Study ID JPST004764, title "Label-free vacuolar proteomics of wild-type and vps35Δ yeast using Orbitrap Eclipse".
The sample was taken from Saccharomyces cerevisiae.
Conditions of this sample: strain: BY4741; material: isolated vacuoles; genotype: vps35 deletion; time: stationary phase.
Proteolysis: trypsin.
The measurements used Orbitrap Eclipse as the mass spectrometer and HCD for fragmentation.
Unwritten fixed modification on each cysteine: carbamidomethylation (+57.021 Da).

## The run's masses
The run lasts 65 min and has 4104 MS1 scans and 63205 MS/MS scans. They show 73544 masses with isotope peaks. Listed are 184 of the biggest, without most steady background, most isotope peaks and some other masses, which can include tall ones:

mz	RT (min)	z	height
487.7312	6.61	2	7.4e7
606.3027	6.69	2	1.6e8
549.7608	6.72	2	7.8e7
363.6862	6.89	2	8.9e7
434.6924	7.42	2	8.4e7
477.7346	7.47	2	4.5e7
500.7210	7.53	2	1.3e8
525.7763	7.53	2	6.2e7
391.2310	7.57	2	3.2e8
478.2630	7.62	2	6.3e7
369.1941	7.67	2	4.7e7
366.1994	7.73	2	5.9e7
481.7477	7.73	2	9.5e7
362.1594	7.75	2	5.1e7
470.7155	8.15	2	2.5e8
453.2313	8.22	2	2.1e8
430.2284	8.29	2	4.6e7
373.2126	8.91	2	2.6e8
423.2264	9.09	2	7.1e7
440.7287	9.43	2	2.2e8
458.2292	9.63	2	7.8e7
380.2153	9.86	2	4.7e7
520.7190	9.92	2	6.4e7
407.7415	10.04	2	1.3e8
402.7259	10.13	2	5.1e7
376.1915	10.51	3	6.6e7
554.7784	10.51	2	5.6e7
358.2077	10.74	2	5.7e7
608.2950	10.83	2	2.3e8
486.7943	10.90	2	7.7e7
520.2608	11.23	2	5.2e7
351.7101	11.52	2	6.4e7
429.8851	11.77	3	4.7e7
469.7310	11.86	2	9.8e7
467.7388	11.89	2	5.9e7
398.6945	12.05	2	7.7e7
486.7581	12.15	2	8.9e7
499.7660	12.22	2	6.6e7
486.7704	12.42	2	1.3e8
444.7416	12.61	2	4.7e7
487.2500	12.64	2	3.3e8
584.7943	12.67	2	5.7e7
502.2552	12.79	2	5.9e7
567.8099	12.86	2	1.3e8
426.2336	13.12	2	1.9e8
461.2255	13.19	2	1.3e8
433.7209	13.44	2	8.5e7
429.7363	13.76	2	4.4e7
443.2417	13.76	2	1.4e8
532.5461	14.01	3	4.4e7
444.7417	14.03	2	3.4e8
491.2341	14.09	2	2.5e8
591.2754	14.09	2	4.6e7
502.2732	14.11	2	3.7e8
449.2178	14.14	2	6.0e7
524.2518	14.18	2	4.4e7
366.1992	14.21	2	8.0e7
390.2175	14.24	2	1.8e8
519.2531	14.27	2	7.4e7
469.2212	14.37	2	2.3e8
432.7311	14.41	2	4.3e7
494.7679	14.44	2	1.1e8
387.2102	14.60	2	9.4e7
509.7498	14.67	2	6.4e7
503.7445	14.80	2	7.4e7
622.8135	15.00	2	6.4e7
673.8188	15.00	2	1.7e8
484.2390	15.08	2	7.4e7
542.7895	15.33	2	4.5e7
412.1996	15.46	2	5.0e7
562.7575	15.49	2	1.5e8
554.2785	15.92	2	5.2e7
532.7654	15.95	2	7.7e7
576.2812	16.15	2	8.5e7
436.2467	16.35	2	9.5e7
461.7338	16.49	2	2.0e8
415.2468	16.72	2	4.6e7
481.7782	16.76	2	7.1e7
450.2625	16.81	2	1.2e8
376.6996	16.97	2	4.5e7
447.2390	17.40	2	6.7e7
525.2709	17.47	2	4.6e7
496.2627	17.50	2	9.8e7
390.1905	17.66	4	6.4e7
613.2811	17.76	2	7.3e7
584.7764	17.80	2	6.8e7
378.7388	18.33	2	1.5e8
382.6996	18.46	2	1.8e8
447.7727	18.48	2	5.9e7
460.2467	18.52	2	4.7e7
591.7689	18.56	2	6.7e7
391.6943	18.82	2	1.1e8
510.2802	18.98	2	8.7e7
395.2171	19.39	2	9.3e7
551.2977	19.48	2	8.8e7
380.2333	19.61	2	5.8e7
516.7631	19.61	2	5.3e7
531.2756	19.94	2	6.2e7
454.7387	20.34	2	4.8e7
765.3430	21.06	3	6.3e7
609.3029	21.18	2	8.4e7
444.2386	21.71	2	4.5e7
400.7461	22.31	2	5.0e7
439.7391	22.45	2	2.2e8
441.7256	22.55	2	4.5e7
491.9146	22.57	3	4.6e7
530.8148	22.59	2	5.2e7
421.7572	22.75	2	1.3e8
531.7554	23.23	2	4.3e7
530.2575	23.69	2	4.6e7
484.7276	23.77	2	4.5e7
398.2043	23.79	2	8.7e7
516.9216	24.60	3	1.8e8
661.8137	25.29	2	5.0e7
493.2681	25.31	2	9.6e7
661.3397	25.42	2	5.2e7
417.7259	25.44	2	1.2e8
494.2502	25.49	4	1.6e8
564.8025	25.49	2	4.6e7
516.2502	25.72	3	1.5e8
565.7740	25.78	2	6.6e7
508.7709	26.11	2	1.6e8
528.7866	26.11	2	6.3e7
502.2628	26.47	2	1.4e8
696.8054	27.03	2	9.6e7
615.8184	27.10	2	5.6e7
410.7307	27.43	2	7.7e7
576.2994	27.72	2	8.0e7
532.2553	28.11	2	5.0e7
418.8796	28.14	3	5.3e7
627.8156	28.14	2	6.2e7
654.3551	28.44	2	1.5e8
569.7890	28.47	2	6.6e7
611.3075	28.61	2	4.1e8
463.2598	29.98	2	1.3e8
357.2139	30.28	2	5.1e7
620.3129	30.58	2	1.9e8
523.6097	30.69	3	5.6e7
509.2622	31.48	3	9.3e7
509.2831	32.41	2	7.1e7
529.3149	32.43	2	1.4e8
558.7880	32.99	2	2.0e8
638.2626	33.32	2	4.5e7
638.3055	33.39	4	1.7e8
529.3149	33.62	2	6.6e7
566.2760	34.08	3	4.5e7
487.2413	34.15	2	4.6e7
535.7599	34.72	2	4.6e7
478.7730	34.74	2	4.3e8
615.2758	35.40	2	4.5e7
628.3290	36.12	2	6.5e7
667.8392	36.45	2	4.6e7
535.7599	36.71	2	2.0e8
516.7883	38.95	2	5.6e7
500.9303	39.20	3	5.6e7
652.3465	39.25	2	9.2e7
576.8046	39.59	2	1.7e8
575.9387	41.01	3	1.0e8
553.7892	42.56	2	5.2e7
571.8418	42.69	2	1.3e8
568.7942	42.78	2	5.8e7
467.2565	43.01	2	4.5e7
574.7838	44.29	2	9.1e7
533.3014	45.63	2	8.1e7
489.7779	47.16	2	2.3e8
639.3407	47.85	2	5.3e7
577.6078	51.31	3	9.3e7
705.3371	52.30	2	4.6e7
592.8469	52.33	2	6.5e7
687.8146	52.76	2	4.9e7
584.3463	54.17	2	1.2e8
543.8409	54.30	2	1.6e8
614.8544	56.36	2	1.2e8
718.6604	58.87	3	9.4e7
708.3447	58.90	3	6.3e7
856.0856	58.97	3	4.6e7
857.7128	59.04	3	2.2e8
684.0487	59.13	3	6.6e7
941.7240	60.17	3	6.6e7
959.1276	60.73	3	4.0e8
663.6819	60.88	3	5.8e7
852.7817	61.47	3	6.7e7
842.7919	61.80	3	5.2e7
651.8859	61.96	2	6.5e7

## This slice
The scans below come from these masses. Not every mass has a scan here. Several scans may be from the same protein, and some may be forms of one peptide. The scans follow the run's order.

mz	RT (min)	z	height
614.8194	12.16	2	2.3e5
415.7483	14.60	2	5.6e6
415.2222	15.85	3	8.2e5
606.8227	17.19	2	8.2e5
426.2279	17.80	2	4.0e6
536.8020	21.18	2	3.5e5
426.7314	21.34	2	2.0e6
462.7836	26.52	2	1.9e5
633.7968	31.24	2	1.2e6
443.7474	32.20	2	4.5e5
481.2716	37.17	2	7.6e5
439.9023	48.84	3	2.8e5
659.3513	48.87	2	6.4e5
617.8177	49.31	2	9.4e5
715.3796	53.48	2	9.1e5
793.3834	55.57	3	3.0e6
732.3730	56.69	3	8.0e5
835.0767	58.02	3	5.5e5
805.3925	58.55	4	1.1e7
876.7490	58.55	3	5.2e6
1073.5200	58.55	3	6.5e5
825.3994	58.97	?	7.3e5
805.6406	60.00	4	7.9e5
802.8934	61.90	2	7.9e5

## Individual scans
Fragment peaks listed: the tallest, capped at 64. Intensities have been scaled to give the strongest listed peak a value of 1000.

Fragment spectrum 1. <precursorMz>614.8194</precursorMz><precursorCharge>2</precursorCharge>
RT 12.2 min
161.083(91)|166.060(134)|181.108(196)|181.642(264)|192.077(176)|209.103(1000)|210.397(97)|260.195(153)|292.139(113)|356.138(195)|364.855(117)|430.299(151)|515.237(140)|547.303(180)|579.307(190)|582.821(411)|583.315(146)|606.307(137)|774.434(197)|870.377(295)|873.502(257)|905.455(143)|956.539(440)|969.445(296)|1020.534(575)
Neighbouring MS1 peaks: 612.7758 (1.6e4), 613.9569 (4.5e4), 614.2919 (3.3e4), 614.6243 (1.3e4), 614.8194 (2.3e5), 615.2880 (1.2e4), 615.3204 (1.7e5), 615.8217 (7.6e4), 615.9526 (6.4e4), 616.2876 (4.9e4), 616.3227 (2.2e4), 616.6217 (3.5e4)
Best hit: AHM(ox)VNTEAVIK - 99%
Labelled peaks: 260.20 = y2+ +IK, 430.30 = y4+ +AV, 774.43 = y7+ +NTE, 873.50 = y8+ +V, 1020.53 = y9+ +M(ox), 579.31 = y10++ +H, 209.10 = b2+ +AH, 356.14 = b3+ +M(ox), 870.38 = b8+, 969.45 = b9+ +V, 956.54 = y9-CH4SO+, 547.30 = y10-CH4SO++, 292.14 = b3-CH4SO+, 181.11 = a2+, 582.82 = p-CH4SO++, 606.31 = p-NH3++

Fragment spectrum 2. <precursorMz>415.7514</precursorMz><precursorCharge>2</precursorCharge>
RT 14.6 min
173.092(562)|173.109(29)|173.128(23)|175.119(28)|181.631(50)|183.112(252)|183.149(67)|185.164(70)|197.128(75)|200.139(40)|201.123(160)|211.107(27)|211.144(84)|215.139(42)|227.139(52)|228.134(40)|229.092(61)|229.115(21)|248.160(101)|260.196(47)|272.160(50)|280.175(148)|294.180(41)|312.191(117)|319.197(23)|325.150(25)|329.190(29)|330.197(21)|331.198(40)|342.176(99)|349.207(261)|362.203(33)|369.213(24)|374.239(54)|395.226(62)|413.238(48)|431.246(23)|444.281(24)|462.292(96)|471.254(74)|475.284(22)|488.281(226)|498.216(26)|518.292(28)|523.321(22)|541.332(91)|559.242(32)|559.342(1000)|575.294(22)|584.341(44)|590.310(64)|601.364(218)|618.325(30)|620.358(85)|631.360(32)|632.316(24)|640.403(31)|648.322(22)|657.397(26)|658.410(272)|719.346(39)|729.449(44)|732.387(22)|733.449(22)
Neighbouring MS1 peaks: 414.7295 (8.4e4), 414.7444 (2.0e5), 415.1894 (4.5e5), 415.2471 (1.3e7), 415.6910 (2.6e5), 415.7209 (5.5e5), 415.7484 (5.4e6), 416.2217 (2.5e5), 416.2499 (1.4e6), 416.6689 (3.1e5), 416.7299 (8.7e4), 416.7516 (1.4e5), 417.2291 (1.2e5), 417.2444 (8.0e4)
Best hit: TAVPLTTK - 99%
Labelled peaks: 248.16 = y2+ +TK, 349.21 = y3+ +T, 462.29 = y4+ +L, 559.34 = y5+ +P, 280.18 = y5++, 658.41 = y6+ +V, 729.45 = y7+ +A, 173.09 = b2+ +TA, 272.16 = b3+ +V, 369.21 = b4+ +P, 331.20 = y3-H2O+, 444.28 = y4-H2O+, 541.33 = y5-H2O+, 640.40 = y6-H2O+, 183.15 = internal PL-CO, 197.13 = internal VP, 211.14 = internal PL, 215.14 = internal LT, 294.18 = internal PLT-H2O, 312.19 = internal PLT, 413.24 = internal PLTT

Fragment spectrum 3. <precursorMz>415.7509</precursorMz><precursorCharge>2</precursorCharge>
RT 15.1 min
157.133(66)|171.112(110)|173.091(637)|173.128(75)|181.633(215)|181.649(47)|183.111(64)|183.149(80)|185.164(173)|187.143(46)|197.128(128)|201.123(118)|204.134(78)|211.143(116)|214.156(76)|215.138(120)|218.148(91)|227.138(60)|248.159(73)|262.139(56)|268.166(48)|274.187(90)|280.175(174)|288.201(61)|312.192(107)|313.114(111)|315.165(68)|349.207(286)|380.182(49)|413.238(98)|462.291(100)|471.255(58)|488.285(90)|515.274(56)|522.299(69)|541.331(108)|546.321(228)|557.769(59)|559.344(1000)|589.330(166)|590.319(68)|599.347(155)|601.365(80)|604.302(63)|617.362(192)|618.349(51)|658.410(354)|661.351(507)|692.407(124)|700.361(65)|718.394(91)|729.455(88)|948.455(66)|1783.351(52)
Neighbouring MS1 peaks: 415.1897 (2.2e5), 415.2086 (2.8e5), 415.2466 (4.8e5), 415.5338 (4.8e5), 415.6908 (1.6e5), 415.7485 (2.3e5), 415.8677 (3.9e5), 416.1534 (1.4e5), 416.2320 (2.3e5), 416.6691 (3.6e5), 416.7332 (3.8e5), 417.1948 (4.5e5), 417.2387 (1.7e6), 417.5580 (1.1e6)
Same precursor as scan 2 and at about the same time. The peaks in common include that scan's b2+, y2+, y3+, y4+, y5+, y5++ and y6+.
Best hit: TAVPLTTK - 99%
Labelled peaks: 248.16 = y2+ +TK, 349.21 = y3+ +T, 462.29 = y4+ +L, 559.34 = y5+ +P, 280.18 = y5++, 658.41 = y6+ +V, 173.09 = b2+ +TA, 541.33 = y5-H2O+, 268.17 = internal AVP, 312.19 = internal PLT, 413.24 = internal PLTT

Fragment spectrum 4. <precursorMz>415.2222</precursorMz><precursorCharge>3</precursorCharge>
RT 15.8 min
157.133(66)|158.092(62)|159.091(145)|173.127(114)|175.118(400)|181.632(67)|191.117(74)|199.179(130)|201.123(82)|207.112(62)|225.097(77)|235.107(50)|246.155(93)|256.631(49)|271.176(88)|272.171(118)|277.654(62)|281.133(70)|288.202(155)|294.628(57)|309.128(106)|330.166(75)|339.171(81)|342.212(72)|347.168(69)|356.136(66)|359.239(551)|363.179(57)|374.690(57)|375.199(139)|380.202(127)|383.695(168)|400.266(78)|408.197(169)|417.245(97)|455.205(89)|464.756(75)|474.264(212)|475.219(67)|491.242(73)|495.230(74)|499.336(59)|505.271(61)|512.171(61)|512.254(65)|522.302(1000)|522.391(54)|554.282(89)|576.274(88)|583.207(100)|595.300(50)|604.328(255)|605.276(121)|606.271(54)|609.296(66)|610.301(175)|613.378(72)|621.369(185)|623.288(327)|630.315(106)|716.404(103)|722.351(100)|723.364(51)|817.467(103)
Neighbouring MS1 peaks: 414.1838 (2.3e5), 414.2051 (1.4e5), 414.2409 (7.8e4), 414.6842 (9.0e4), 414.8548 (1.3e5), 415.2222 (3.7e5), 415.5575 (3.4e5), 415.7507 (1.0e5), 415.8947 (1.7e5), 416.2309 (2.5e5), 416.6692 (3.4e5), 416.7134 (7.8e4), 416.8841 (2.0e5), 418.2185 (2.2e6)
Best hit: GGGHVSQVYAIR - 99%
Labelled peaks: 175.12 = y1+ +R, 288.20 = y2+ +I, 359.24 = y3+ +A, 522.30 = y4+ +Y, 621.37 = y5+ +V, 309.13 = b4+, 408.20 = b5+ +V, 495.23 = b6+ +S, 623.29 = b7+ +Q, 722.35 = b8+ +V, 158.09 = y1-NH3+, 271.18 = y2-NH3+, 342.21 = y3-NH3+, 505.27 = y4-NH3+, 605.28 = b7-H2O+, 281.13 = a4+, 380.20 = a5+, 207.11 = internal YA-CO, 235.11 = internal YA

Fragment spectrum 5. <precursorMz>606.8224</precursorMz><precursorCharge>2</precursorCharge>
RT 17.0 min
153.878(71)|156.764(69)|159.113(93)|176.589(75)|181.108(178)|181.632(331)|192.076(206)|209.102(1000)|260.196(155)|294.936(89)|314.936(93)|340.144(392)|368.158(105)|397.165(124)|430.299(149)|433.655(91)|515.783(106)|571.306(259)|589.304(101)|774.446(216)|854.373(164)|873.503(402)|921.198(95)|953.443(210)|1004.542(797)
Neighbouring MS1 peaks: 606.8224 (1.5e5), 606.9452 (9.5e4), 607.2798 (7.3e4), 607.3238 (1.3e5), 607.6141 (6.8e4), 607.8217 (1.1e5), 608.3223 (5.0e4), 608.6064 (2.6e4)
Relative to scan 1, the neutral mass is about 15.99 Da lighter. Shared peaks include that scan's b2+, y2+, y4+, y7+ and y8+. Moved by the same mass, divided by the ion's charge: scan 1's b3+ to 340.14, b8+ to 854.37, b9+ to 953.44, y9+ to 1004.54, y10++ to 571.31.
Best hit: AHMVNTEAVIK - 99%
Labelled peaks: 260.20 = y2+ +IK, 430.30 = y4+ +AV, 774.45 = y7+ +NTE, 873.50 = y8+ +V, 1004.54 = y9+ +M, 571.31 = y10++ +H, 209.10 = b2+ +AH, 340.14 = b3+ +M, 854.37 = b8+, 953.44 = b9+ +V, 181.11 = a2+

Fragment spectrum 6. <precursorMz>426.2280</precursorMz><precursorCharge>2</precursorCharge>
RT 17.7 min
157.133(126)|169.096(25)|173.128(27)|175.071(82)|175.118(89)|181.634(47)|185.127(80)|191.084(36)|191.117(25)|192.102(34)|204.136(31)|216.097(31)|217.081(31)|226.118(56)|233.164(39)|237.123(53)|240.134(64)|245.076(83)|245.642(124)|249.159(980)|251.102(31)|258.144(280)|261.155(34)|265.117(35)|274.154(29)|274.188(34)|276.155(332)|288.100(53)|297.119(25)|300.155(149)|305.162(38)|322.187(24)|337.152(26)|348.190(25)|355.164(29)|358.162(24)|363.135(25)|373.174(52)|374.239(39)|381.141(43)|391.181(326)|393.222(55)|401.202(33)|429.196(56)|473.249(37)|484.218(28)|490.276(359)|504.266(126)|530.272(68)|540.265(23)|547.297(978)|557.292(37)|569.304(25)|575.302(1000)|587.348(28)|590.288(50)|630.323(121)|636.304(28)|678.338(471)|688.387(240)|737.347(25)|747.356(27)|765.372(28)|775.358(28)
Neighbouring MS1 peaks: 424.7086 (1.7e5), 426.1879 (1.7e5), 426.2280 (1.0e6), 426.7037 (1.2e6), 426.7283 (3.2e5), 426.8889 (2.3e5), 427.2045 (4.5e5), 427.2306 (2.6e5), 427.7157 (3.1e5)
Best hit: YIAIDEK - 98%
Labelled peaks: 276.16 = y2+ +EK, 391.18 = y3+ +D, 504.27 = y4+ +I, 575.30 = y5+ +A, 688.39 = y6+ +I, 348.19 = b3+ +YIA, 258.14 = y2-H2O+, 373.17 = y3-H2O+, 557.29 = y5-H2O+, 249.16 = a2+, 157.13 = internal IA-CO, 185.13 = internal IA, 217.08 = internal DE-CO, 245.08 = internal DE, 300.16 = internal AID, 358.16 = internal IDE, 429.20 = internal AIDE

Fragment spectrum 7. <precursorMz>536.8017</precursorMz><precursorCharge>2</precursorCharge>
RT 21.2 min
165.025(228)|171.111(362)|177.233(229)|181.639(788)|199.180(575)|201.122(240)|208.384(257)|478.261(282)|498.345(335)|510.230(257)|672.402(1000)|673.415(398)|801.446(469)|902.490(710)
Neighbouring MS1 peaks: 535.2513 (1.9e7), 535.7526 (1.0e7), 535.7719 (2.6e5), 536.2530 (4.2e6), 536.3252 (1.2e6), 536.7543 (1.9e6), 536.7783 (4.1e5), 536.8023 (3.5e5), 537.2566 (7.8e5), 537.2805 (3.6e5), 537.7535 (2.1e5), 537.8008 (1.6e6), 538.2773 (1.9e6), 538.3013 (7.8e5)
Best hit: VATESSPLIR - 90%
Labelled peaks: 498.35 = y4+, 672.40 = y6+ +SS, 801.45 = y7+ +E, 902.49 = y8+ +T, 171.11 = b2+ +VA, 478.26 = y9-H2O++

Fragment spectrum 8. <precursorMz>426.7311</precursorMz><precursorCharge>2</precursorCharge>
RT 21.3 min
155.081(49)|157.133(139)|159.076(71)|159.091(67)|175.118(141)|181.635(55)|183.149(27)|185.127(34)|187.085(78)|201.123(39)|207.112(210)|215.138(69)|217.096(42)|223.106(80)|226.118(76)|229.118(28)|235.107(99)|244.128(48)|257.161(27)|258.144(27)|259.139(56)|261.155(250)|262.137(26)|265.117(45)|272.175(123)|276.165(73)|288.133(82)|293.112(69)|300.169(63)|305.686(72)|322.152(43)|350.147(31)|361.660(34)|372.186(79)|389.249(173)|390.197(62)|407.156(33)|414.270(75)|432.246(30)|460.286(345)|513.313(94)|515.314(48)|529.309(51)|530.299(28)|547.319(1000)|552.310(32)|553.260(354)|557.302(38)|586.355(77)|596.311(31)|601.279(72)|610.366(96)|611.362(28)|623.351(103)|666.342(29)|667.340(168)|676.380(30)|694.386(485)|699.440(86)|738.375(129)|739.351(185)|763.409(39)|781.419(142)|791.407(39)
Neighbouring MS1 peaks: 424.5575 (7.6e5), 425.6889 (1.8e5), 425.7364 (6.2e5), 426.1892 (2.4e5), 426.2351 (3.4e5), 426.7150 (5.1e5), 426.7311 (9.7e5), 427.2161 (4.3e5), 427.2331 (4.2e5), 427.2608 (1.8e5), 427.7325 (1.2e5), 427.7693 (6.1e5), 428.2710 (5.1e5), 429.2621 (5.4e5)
Best hit: ASFSALTR - 99%
Labelled peaks: 175.12 = y1+ +R, 276.17 = y2+ +T, 389.25 = y3+ +L, 460.29 = y4+ +A, 547.32 = y5+ +S, 694.39 = y6+ +F, 781.42 = y7+ +S, 159.08 = b2+ +AS, 259.14 = y2-NH3+, 529.31 = y5-H2O+, 676.38 = y6-H2O+, 763.41 = y7-H2O+, 288.13 = b3-H2O+, 157.13 = internal AL-CO, 185.13 = internal AL, 207.11 = internal SF-CO, 215.14 = internal LT, 217.10 = internal SF-H2O, 235.11 = internal SF
Likely interfering peptide: GPLATPIGK, charge 2, m/z 427.26; its peaks: 155.08 = b2+, 414.27 = y4+, 515.31 = y5+, 586.36 = y6+, 699.44 = y7+

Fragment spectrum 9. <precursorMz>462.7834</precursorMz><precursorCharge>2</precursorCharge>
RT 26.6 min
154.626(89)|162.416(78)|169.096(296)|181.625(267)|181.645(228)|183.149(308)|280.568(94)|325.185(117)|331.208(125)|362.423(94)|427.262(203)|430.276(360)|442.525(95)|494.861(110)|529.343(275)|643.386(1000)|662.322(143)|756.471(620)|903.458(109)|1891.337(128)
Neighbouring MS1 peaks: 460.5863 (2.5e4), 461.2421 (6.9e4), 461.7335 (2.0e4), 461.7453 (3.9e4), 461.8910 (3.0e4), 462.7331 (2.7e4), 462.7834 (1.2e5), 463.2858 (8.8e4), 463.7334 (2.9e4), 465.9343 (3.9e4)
Best hit: APINVVVGR - 99%
Labelled peaks: 331.21 = y3+ +VGR, 430.28 = y4+ +V, 529.34 = y5+ +V, 643.39 = y6+ +N, 756.47 = y7+ +I, 427.26 = y8++ +P, 169.10 = b2+ +AP, 325.19 = internal PIN

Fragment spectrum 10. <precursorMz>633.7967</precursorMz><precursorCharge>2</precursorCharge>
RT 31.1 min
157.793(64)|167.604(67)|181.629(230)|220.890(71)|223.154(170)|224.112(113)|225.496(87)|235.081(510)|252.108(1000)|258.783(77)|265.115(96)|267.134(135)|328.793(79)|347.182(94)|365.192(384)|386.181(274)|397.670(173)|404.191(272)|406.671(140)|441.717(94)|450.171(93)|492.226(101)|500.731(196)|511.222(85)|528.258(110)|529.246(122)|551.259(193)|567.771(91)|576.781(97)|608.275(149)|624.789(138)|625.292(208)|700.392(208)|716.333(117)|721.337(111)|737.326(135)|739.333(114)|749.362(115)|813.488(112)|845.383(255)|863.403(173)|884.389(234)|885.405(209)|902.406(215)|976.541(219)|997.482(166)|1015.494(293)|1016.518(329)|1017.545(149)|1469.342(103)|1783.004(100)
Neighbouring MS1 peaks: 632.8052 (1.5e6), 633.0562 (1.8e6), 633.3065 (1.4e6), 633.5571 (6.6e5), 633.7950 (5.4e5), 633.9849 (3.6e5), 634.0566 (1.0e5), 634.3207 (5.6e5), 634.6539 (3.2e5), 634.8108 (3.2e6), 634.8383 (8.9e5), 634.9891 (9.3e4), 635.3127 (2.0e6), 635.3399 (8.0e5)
Best hit: NHLYSTFHTF - 99%
Labelled peaks: 267.13 = y2+ +TF, 404.19 = y3+ +H, 551.26 = y4+ +F, 739.33 = y6+ +ST, 902.41 = y7+ +Y, 1015.49 = y8+ +L, 576.78 = y9++ +H, 252.11 = b2+ +NH, 365.19 = b3+ +L, 528.26 = b4+ +Y, 716.33 = b6+ +ST, 863.40 = b7+ +F, 500.73 = b8++ +H, 386.18 = y3-H2O+, 721.34 = y6-H2O+, 884.39 = y7-H2O+, 997.48 = y8-H2O+, 567.77 = y9-H2O++, 235.08 = b2-NH3+, 347.18 = b3-H2O+, 511.22 = b4-NH3+, 845.38 = b7-H2O+, 492.23 = b8-NH3++, 224.11 = a2+, 624.79 = p-H2O++, 625.29 = p-NH3++

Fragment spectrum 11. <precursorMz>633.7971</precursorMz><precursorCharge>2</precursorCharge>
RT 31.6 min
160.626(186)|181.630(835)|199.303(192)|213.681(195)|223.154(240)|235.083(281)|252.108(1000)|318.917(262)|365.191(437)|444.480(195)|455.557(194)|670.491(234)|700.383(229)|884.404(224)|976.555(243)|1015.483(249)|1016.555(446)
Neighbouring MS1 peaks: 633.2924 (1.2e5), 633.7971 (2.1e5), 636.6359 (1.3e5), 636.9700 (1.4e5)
The same precursor as scan 10 and at about the same time. The peaks in common include that scan's b2+, b3+ and y8+.
Best hit: NHLYSTFHTF - 60%
Labelled peaks: 1015.48 = y8+, 252.11 = b2+ +NH, 365.19 = b3+ +L, 884.40 = y7-H2O+, 235.08 = b2-NH3+

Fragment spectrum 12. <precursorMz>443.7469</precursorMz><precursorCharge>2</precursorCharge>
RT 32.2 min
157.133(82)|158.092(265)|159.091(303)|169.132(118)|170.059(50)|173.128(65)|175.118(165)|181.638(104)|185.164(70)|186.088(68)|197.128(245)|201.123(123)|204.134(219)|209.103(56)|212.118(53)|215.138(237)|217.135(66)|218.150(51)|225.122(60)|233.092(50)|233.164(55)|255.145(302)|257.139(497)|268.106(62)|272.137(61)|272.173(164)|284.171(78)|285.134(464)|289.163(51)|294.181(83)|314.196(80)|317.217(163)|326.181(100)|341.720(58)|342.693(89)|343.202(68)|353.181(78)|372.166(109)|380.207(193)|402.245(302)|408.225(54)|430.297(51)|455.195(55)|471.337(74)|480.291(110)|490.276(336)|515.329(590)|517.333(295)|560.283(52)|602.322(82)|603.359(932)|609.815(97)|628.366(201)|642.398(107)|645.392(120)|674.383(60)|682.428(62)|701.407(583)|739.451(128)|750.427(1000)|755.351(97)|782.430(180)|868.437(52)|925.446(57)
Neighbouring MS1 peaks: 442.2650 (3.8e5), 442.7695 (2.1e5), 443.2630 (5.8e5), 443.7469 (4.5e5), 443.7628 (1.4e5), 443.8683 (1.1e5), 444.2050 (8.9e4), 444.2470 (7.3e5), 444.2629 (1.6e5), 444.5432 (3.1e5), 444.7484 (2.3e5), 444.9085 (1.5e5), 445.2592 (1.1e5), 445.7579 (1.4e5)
Best hit: NAWLLNR - 98%
Labelled peaks: 175.12 = y1+ +R, 289.16 = y2+ +N, 402.25 = y3+ +L, 515.33 = y4+ +L, 701.41 = y5+ +W, 186.09 = b2+ +NA, 372.17 = b3+ +W, 272.14 = y2-NH3+, 342.69 = y5-NH3++, 158.09 = a2+, 159.09 = imm(W)

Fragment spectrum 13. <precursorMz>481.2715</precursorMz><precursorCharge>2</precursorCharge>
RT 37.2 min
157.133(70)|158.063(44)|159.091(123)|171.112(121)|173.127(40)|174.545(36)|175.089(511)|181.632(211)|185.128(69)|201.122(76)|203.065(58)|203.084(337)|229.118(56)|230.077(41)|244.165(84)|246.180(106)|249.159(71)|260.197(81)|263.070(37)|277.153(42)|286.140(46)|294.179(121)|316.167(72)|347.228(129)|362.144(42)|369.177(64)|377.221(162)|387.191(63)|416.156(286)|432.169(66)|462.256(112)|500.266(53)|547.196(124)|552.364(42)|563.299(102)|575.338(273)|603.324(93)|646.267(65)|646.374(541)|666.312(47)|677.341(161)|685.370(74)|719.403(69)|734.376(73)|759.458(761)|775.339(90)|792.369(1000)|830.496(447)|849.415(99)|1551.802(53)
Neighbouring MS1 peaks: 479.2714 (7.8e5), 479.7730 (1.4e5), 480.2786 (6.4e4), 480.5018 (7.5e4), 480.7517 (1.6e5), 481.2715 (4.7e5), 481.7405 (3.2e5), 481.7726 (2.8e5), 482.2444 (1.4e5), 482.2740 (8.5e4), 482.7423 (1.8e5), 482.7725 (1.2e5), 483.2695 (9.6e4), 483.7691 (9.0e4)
Best hit: MALAIDSIK - 99%
Labelled peaks: 260.20 = y2+ +IK, 347.23 = y3+ +S, 462.26 = y4+ +D, 575.34 = y5+ +I, 646.37 = y6+ +A, 759.46 = y7+ +L, 830.50 = y8+ +A, 203.08 = b2+ +MA, 316.17 = b3+ +L, 175.09 = a2+, 157.13 = internal AL-CO, 173.13 = internal SI-CO, 185.13 = internal AL, 201.12 = internal SI, 203.07 = internal DS, 229.12 = internal ID

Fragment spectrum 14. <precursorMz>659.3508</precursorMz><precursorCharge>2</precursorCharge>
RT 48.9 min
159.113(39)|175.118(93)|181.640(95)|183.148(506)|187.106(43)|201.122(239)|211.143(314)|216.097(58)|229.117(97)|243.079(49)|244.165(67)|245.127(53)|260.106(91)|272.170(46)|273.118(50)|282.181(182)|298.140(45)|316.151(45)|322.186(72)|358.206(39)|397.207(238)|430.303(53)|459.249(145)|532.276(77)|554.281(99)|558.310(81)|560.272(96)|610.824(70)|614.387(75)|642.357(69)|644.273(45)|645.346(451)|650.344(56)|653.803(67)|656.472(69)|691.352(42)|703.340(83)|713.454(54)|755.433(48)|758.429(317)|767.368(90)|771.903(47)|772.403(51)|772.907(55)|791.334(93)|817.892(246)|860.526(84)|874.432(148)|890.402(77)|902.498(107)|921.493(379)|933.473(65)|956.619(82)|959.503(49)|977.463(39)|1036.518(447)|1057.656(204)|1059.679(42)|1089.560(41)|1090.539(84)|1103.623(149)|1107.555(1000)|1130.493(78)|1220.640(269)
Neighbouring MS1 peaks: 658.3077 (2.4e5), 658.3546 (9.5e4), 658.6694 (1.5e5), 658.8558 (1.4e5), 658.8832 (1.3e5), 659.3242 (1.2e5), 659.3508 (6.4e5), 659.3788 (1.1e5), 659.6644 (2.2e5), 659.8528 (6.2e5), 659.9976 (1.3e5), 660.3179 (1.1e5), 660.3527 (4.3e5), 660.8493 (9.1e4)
Best hit: PLADYLSVHFR - 99%
Labelled peaks: 175.12 = y1+ +R, 322.19 = y2+ +F, 459.25 = y3+ +H, 558.31 = y4+ +V, 645.35 = y5+ +S, 758.43 = y6+ +L, 921.49 = y7+ +Y, 1036.52 = y8+ +D, 1107.56 = y9+ +A, 554.28 = y9++, 1220.64 = y10+ +L, 610.82 = y10++, 211.14 = b2+ +PL, 282.18 = b3+ +A, 397.21 = b4+ +D, 560.27 = b5+ +Y, 1090.54 = y9-NH3+, 183.15 = a2+, 532.28 = a5+, 650.34 = p-H2O++, 159.11 = internal SV-CO, 187.11 = internal SV, 201.12 = internal LS

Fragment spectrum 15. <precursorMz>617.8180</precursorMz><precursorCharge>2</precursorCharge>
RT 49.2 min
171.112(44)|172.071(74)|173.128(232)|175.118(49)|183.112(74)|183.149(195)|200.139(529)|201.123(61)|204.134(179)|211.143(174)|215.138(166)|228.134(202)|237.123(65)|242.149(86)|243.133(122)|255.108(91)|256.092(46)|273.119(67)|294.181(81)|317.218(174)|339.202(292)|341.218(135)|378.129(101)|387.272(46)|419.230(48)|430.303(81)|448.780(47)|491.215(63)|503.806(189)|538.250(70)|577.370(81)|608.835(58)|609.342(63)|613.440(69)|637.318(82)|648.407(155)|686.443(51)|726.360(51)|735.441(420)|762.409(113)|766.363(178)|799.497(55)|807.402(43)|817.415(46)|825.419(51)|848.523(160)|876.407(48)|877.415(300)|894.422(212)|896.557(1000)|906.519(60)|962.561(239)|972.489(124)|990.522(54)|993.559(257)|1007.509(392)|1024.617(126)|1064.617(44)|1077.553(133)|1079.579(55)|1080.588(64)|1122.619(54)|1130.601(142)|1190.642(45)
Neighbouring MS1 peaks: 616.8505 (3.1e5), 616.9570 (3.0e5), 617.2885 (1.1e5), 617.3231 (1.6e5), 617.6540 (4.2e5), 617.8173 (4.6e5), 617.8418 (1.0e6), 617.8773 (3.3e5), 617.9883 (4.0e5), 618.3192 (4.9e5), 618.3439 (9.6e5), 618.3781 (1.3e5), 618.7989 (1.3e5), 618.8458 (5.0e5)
Best hit: NLLQEVDEFK - 99%
Labelled peaks: 294.18 = y2+ +FK, 538.25 = y4+ +DE, 637.32 = y5+ +V, 766.36 = y6+ +E, 894.42 = y7+ +Q, 1007.51 = y8+ +L, 228.13 = b2+ +NL, 341.22 = b3+ +L, 876.41 = y7-H2O+, 200.14 = a2+, 491.22 = internal VDEF

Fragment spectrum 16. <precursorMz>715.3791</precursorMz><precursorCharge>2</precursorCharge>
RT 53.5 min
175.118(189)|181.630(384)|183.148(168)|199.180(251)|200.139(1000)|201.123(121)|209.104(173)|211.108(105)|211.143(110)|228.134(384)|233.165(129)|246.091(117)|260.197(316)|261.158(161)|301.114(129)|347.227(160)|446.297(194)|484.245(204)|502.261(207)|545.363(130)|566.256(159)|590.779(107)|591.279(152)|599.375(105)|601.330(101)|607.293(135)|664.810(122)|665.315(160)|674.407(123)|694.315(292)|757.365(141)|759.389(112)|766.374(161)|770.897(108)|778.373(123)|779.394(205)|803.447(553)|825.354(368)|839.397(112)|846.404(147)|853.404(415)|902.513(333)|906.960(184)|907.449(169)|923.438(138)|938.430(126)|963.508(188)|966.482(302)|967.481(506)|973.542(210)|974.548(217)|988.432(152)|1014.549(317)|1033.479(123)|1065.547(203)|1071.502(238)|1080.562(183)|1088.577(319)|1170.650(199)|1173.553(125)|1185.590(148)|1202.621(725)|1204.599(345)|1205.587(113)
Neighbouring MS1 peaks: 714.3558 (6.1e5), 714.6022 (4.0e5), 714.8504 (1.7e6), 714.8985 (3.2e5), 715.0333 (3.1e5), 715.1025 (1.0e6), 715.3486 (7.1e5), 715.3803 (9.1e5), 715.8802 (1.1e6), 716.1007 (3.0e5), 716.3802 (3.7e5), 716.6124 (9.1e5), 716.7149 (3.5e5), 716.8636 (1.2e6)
Best hit: NLNDAVEEVVSLK - 99%
Labelled peaks: 260.20 = y2+ +LK, 347.23 = y3+ +S, 446.30 = y4+ +V, 545.36 = y5+ +V, 674.41 = y6+ +E, 803.45 = y7+ +E, 902.51 = y8+ +V, 973.54 = y9+ +A, 1088.58 = y10+ +D, 1202.62 = y11+ +N, 228.13 = b2+ +NL, 1185.59 = y11-NH3+, 211.11 = b2-NH3+, 200.14 = a2+, 301.11 = internal NDA, 974.55 = y9+ isotope

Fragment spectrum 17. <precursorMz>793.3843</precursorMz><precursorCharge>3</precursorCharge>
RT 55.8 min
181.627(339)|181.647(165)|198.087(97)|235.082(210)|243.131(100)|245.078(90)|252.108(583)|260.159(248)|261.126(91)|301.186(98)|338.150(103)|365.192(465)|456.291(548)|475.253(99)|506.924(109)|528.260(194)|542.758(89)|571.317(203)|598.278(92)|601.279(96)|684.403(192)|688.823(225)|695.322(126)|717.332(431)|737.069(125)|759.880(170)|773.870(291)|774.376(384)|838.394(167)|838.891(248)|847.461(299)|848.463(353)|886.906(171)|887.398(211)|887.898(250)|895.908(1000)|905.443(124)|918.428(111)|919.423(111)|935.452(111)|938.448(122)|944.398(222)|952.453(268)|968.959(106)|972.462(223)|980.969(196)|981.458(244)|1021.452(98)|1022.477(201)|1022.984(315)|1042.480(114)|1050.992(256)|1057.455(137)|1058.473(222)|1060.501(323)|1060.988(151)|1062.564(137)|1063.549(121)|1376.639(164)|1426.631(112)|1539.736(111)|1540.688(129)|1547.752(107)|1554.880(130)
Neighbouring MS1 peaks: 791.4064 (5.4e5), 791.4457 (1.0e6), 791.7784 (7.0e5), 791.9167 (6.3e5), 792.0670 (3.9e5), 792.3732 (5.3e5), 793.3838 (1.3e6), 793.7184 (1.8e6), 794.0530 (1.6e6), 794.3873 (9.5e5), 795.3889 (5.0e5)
Relative to scan 10, this peptide measures about 1111.55 Da heavier. Recurring here: scan 10's b2+, b3+ and b4+.
Best hit: NHLYSTFHTFQGIEDLGTGIQ - 99%
Labelled peaks: 260.16 = y2+ +IQ, 475.25 = y5+ +GTG, 252.11 = b2+ +NH, 365.19 = b3+ +L, 528.26 = b4+ +Y, 1376.64 = b11+, 688.82 = b11++, 717.33 = b12++ +G, 773.87 = b13++ +I, 838.39 = b14++ +E, 895.91 = b15++ +D, 952.45 = b16++ +L, 980.97 = b17++ +G, 243.13 = y2-NH3+, 235.08 = b2-NH3+, 886.91 = b15-H2O++, 887.40 = b15-NH3++, 972.46 = b17-NH3++, 1022.48 = b18-H2O++, 1022.98 = b18-NH3++, 1050.99 = b19-H2O++, 245.08 = internal ED, 774.38 = b13++ isotope, 838.89 = b14++ isotope, 887.90 = b15-NH3++ isotope

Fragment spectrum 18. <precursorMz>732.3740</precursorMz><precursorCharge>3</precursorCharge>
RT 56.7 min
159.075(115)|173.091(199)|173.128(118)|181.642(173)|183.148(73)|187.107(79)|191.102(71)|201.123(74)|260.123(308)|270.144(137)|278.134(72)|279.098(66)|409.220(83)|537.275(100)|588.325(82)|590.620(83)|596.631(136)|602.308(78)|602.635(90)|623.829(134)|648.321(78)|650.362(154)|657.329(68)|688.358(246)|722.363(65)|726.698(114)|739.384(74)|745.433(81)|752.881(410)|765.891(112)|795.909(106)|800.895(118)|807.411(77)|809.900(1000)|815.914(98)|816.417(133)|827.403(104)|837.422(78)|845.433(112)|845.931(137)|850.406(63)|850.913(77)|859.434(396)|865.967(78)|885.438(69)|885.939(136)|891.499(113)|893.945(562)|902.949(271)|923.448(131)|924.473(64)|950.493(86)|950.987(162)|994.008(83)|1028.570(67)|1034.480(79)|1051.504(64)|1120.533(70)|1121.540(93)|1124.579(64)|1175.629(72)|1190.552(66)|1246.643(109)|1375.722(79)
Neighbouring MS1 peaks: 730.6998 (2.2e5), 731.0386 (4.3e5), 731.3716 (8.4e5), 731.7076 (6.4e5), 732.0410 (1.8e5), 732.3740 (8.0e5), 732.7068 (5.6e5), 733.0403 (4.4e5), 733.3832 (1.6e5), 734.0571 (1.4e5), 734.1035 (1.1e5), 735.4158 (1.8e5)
Best hit: ASIHQILQHFAEENVSISAT - 99%
Labelled peaks: 191.10 = y2+ +AT, 278.13 = y3+ +S, 893.95 = y16++, 159.08 = b2+ +AS, 409.22 = b4+ +IH, 537.28 = b5+ +Q, 650.36 = b6+ +I, 891.50 = b8+ +LQ, 1028.57 = b9+ +H, 1175.63 = b10+ +F, 588.33 = b10++, 623.83 = b11++ +A, 1375.72 = b12+ +E, 688.36 = b12++, 752.88 = b13++ +E, 809.90 = b14++ +N, 859.43 = b15++ +V, 902.95 = b16++ +S, 173.09 = y2-H2O+, 260.12 = y3-H2O+, 885.44 = y16-NH3++, 745.43 = b7-H2O+, 800.90 = b14-H2O++, 850.91 = b15-NH3++, 950.49 = b17-H2O++, 950.99 = b17-NH3++, 994.01 = b18-H2O++, 726.70 = p-NH3+++, 173.13 = internal SI-CO, 187.11 = internal VS, 201.12 = internal SI, 885.94 = y16-NH3++ isotope

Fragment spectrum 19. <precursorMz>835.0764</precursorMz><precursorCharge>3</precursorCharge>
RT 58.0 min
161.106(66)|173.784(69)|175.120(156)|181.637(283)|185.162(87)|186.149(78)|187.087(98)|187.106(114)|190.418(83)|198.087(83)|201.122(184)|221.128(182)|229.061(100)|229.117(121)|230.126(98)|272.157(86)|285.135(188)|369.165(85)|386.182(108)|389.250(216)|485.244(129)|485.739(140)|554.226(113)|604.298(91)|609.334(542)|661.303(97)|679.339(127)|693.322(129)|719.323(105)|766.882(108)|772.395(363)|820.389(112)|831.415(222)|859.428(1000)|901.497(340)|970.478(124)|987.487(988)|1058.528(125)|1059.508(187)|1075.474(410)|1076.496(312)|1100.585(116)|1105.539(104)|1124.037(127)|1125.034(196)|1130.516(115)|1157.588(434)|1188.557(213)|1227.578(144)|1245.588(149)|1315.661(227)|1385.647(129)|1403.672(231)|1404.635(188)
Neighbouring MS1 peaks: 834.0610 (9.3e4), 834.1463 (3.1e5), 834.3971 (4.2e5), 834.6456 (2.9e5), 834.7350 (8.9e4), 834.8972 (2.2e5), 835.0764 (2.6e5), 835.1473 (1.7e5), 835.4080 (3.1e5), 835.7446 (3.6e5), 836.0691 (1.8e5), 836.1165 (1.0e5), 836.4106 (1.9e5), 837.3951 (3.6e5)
Best hit: FHTFQGIEDLGTGIQSYGYITR - 99%
Labelled peaks: 175.12 = y1+ +R, 389.25 = y3+ +IT, 609.33 = y5+ +GY, 772.40 = y6+ +Y, 859.43 = y7+ +S, 987.49 = y8+ +Q, 1100.59 = y9+ +I, 1157.59 = y10+ +G, 1315.66 = y12+ +GT, 1059.51 = y19++, 285.14 = b2+ +FH, 386.18 = b3+ +T, 661.30 = b5+ +FQ, 831.42 = b7+ +GI, 1075.47 = b9+ +ED, 1188.56 = b10+ +L, 1245.59 = b11+ +G, 1403.67 = b13+ +TG, 970.48 = y8-NH3+, 485.24 = y8-H2O++, 485.74 = y8-NH3++, 1227.58 = b11-H2O+, 1385.65 = b13-H2O+, 693.32 = b13-H2O++, 1105.54 = b20-H2O++, 201.12 = internal DL-CO, 229.12 = internal DL, 272.16 = internal LGT

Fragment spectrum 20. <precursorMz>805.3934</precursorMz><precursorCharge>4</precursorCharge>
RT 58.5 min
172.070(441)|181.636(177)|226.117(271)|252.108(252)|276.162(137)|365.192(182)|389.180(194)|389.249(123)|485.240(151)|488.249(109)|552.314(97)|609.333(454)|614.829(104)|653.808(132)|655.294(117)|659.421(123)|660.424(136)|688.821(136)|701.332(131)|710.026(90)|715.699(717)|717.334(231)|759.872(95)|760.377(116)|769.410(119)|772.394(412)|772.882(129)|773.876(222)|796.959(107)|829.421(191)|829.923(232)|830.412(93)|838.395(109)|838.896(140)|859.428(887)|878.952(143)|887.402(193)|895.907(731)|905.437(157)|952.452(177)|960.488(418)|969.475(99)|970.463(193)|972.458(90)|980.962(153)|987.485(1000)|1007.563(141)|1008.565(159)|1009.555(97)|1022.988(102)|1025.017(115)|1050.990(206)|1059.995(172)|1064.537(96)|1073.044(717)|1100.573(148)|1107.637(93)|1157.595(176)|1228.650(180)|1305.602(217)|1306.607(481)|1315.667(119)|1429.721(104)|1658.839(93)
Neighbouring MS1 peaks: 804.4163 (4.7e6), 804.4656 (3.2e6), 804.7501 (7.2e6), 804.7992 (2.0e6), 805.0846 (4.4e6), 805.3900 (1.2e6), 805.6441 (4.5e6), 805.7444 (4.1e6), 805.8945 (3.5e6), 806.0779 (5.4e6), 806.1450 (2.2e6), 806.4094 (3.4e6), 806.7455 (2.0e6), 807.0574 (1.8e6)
Against scan 19, this peptide measures about 715.34 Da heavier. Recurring here: that scan's y3+, y5+, y6+, y7+, y8+, y9+, y10+ and y12+.
Best hit: NHLYSTFHTFQGIEDLGTGIQSYGYITR - 99%
Labelled peaks: 276.16 = y2+ +TR, 389.25 = y3+ +I, 552.31 = y4+ +Y, 609.33 = y5+ +G, 772.39 = y6+ +Y, 859.43 = y7+ +S, 987.49 = y8+ +Q, 1100.57 = y9+ +I, 1157.60 = y10+ +G, 1315.67 = y12+ +GT, 252.11 = b2+ +NH, 365.19 = b3+ +L, 688.82 = b11++, 717.33 = b12++ +G, 773.88 = b13++ +I, 838.40 = b14++ +E, 895.91 = b15++ +D, 952.45 = b16++ +L, 980.96 = b17++ +G, 1060.00 = b19++ +TG, 1305.60 = b23++, 969.48 = y8-H2O+, 970.46 = y8-NH3+, 485.24 = y8-H2O++, 887.40 = b15-NH3++, 972.46 = b17-NH3++, 1050.99 = b19-H2O++, 838.90 = b14++ isotope

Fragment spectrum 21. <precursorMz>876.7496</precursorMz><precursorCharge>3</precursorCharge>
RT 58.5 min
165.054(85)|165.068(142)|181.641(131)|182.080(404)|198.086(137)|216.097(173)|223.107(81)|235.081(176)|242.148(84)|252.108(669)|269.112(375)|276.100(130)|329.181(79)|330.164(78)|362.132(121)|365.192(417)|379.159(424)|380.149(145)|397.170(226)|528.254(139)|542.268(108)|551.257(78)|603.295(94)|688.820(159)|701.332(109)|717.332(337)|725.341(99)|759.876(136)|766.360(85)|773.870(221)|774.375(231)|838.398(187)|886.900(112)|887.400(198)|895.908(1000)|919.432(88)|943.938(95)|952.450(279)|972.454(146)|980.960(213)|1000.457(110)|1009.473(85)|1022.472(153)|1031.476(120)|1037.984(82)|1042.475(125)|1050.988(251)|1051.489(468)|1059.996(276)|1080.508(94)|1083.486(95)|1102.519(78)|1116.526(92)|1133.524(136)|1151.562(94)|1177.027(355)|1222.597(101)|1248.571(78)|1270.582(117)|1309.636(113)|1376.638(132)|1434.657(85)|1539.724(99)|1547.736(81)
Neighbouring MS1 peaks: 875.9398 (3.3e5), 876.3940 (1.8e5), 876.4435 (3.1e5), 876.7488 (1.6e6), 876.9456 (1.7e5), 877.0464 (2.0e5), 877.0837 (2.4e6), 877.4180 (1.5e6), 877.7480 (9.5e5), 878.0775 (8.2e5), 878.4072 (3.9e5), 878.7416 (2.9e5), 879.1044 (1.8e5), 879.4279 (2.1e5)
Compared with scan 17, the neutral mass is about 250.10 Da heavier. Recurring here: scan 17's b11+, b11++, b12++, b13++, b14++, b15++, b16++ and b17++. Shifted by that mass: scan 17's y5+ to 725.34 (y7+ here).
Best hit: NHLYSTFHTFQGIEDLGTGIQSY - 99%
Labelled peaks: 182.08 = y1+ +Y, 269.11 = y2+ +S, 397.17 = y3+ +Q, 725.34 = y7+, 1050.99 = y19++, 252.11 = b2+ +NH, 365.19 = b3+ +L, 528.25 = b4+ +Y, 1000.46 = b8+, 551.26 = b9++ +T, 1248.57 = b10+ +F, 1376.64 = b11+ +Q, 688.82 = b11++, 717.33 = b12++ +G, 773.87 = b13++ +I, 838.40 = b14++ +E, 895.91 = b15++ +D, 952.45 = b16++ +L, 980.96 = b17++ +G, 1031.48 = b18++ +T, 1060.00 = b19++ +G, 1116.53 = b20++ +I, 379.16 = y3-H2O+, 380.15 = y3-NH3+, 1042.48 = y19-NH3++, 235.08 = b2-NH3+, 1083.49 = b9-H2O+, 886.90 = b15-H2O++, 887.40 = b15-NH3++, 943.94 = b16-NH3++, 972.45 = b17-NH3++, 1022.47 = b18-H2O++, 1051.49 = b19-NH3++, 198.09 = internal QS-H2O, 216.10 = internal QS, 242.15 = internal IQ, 329.18 = internal IQS, 774.38 = b13++ isotope

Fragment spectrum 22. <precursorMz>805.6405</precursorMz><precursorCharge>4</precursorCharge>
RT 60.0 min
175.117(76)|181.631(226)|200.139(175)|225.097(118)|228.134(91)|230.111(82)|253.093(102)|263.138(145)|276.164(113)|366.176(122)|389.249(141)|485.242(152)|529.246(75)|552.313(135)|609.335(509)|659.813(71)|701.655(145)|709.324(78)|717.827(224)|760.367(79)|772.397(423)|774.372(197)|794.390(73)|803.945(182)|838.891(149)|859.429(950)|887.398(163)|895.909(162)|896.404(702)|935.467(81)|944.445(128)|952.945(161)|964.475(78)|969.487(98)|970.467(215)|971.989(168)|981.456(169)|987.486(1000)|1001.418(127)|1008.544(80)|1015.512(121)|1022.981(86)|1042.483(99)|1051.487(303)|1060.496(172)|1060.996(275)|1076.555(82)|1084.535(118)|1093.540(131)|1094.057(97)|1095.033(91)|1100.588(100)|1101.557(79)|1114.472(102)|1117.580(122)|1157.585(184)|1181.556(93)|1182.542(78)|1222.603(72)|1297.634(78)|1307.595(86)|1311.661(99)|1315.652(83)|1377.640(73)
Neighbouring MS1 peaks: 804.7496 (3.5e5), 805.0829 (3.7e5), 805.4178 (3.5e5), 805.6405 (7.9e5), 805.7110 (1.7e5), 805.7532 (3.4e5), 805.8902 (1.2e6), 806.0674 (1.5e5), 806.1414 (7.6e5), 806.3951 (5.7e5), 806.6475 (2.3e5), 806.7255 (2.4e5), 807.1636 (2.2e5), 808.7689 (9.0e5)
Relative to scan 20, this peptide measures about 0.99 Da heavier. Recurring here: scan 20's y4+, y5+, y6+, y7+, y8+, y9+, y10+ and y12+. Shifted by that mass, divided by the ion's charge: scan 20's b2+ to 253.09, b3+ to 366.18, b12++ to 717.83, b13++ to 774.37, b14++ to 838.89.
Best hit: N(deam)HLYSTFHTFQGIEDLGTGIQSYGYITR - 95%
Labelled peaks: 175.12 = y1+ +R, 276.16 = y2+ +T, 389.25 = y3+ +I, 552.31 = y4+ +Y, 609.34 = y5+ +G, 772.40 = y6+ +Y, 859.43 = y7+ +S, 987.49 = y8+ +Q, 1100.59 = y9+ +I, 1157.59 = y10+ +G, 1315.65 = y12+ +GT, 253.09 = b2+ +N(deam)H, 366.18 = b3+ +L, 529.25 = b4+ +Y, 1377.64 = b11+, 717.83 = b12++ +G, 774.37 = b13++ +I, 838.89 = b14++ +E, 896.40 = b15++ +D, 952.95 = b16++ +L, 981.46 = b17++ +G, 1060.50 = b19++ +TG, 944.45 = b25+++, 969.49 = y8-H2O+, 970.47 = y8-NH3+, 485.24 = y8-H2O++, 1297.63 = y12-H2O+, 1101.56 = y20-NH3++, 709.32 = b12-NH3++, 887.40 = b15-H2O++, 1022.98 = b18-H2O++, 1051.49 = b19-H2O++, 225.10 = a2+, 1061.00 = b19++ isotope

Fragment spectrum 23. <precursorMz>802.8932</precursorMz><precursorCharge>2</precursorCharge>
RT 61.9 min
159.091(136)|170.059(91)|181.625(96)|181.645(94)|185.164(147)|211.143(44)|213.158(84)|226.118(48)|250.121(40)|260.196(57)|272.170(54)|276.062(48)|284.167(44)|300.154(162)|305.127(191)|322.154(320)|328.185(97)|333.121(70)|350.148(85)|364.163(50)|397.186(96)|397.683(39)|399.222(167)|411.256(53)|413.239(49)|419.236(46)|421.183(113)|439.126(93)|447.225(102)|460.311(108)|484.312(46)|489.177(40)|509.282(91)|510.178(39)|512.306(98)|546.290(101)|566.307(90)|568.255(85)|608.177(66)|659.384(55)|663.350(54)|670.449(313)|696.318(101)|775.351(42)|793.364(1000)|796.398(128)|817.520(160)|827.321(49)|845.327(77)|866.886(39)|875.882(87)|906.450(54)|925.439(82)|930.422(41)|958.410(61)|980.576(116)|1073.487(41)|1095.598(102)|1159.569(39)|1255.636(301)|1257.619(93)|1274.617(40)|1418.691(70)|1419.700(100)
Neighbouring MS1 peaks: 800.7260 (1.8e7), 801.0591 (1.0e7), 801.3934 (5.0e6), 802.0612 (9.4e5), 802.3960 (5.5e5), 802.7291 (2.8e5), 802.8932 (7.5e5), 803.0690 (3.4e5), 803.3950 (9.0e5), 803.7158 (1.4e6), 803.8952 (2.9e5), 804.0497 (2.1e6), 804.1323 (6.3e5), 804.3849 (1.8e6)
Best hit: WYCDYFPISLIK - 99%
Labelled peaks: 260.20 = y2+ +IK, 460.31 = y4+ +SL, 670.45 = y6+ +PI, 817.52 = y7+ +F, 980.58 = y8+ +Y, 1095.60 = y9+ +D, 1255.64 = y10+ +C, 1418.69 = y11+ +Y, 350.15 = b2+ +WY, 510.18 = b3+ +C, 322.15 = a2+, 411.26 = internal PISL, 439.13 = internal YCD, 159.09 = imm(W), 1419.70 = y11+ isotope

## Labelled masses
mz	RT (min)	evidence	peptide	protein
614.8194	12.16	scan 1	AHM(ox)VNTEAVIK	ALG5
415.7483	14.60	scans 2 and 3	TAVPLTTK	AVT6
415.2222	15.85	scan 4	GGGHVSQVYAIR	RPS16A
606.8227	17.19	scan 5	AHMVNTEAVIK	ALG5
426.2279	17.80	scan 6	YIAIDEK	ALG5
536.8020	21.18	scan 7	VATESSPLIR	AVT6
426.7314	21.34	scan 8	ASFSALTR	AVT6
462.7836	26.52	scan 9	APINVVVGR	DGA1
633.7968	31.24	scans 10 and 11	NHLYSTFHTF	TOH1
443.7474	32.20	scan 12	NAWLLNR	AVT6
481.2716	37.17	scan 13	MALAIDSIK	ALG5
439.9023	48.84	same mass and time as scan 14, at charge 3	PLADYLSVHFR	TOH1
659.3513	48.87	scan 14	PLADYLSVHFR	TOH1
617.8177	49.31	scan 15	NLLQEVDEFK	MIC60
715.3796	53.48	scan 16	NLNDAVEEVVSLK	MIC60
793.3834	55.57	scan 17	NHLYSTFHTFQGIEDLGTGIQ	TOH1
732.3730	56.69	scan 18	ASIHQILQHFAEENVSISAT	AVT6
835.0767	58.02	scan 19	FHTFQGIEDLGTGIQSYGYITR	TOH1
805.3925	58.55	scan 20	NHLYSTFHTFQGIEDLGTGIQSYGYITR	TOH1
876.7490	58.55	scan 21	NHLYSTFHTFQGIEDLGTGIQSY	TOH1
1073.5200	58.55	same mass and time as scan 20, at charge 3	NHLYSTFHTFQGIEDLGTGIQSYGYITR	TOH1
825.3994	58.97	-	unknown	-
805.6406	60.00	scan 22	N(deam)HLYSTFHTFQGIEDLGTGIQSYGYITR	TOH1
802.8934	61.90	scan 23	WYCDYFPISLIK	DGA1

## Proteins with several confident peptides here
- Scans 1, 5, 6 and 13: 3 peptides of Dolichyl-phosphate beta-glucosyltransferase (ALG5, P40350). These scans cover residues 47-53, 210-220 and 303-311 of its 334 residues.
- Scans 2, 3, 7, 8, 12 and 18: 5 peptides of Vacuolar amino acid transporter 6 (AVT6, P40074). These scans cover residues 66-73, 116-122, 295-314, 321-330 and 413-420 of its 448 residues.
- Scans 9 and 23: 2 peptides of Diacylglycerol O-acyltransferase 1 (DGA1, Q08650). These scans cover residues 125-136 and 361-369 of its 418 residues.
- Scans 10, 14, 17, 19, 20, 21 and 22: 6 peptides of Probable circularly permuted 1,3-beta-glucanase YJL171C (TOH1, P46992). These scans cover residues 70-80 and 272-299 of its 396 residues. Scan 11 may belong here too.
- Scans 15 and 16: 2 peptides of MICOS complex subunit MIC60 (MIC60, P36112). These scans cover residues 230-239 and 494-506 of its 540 residues.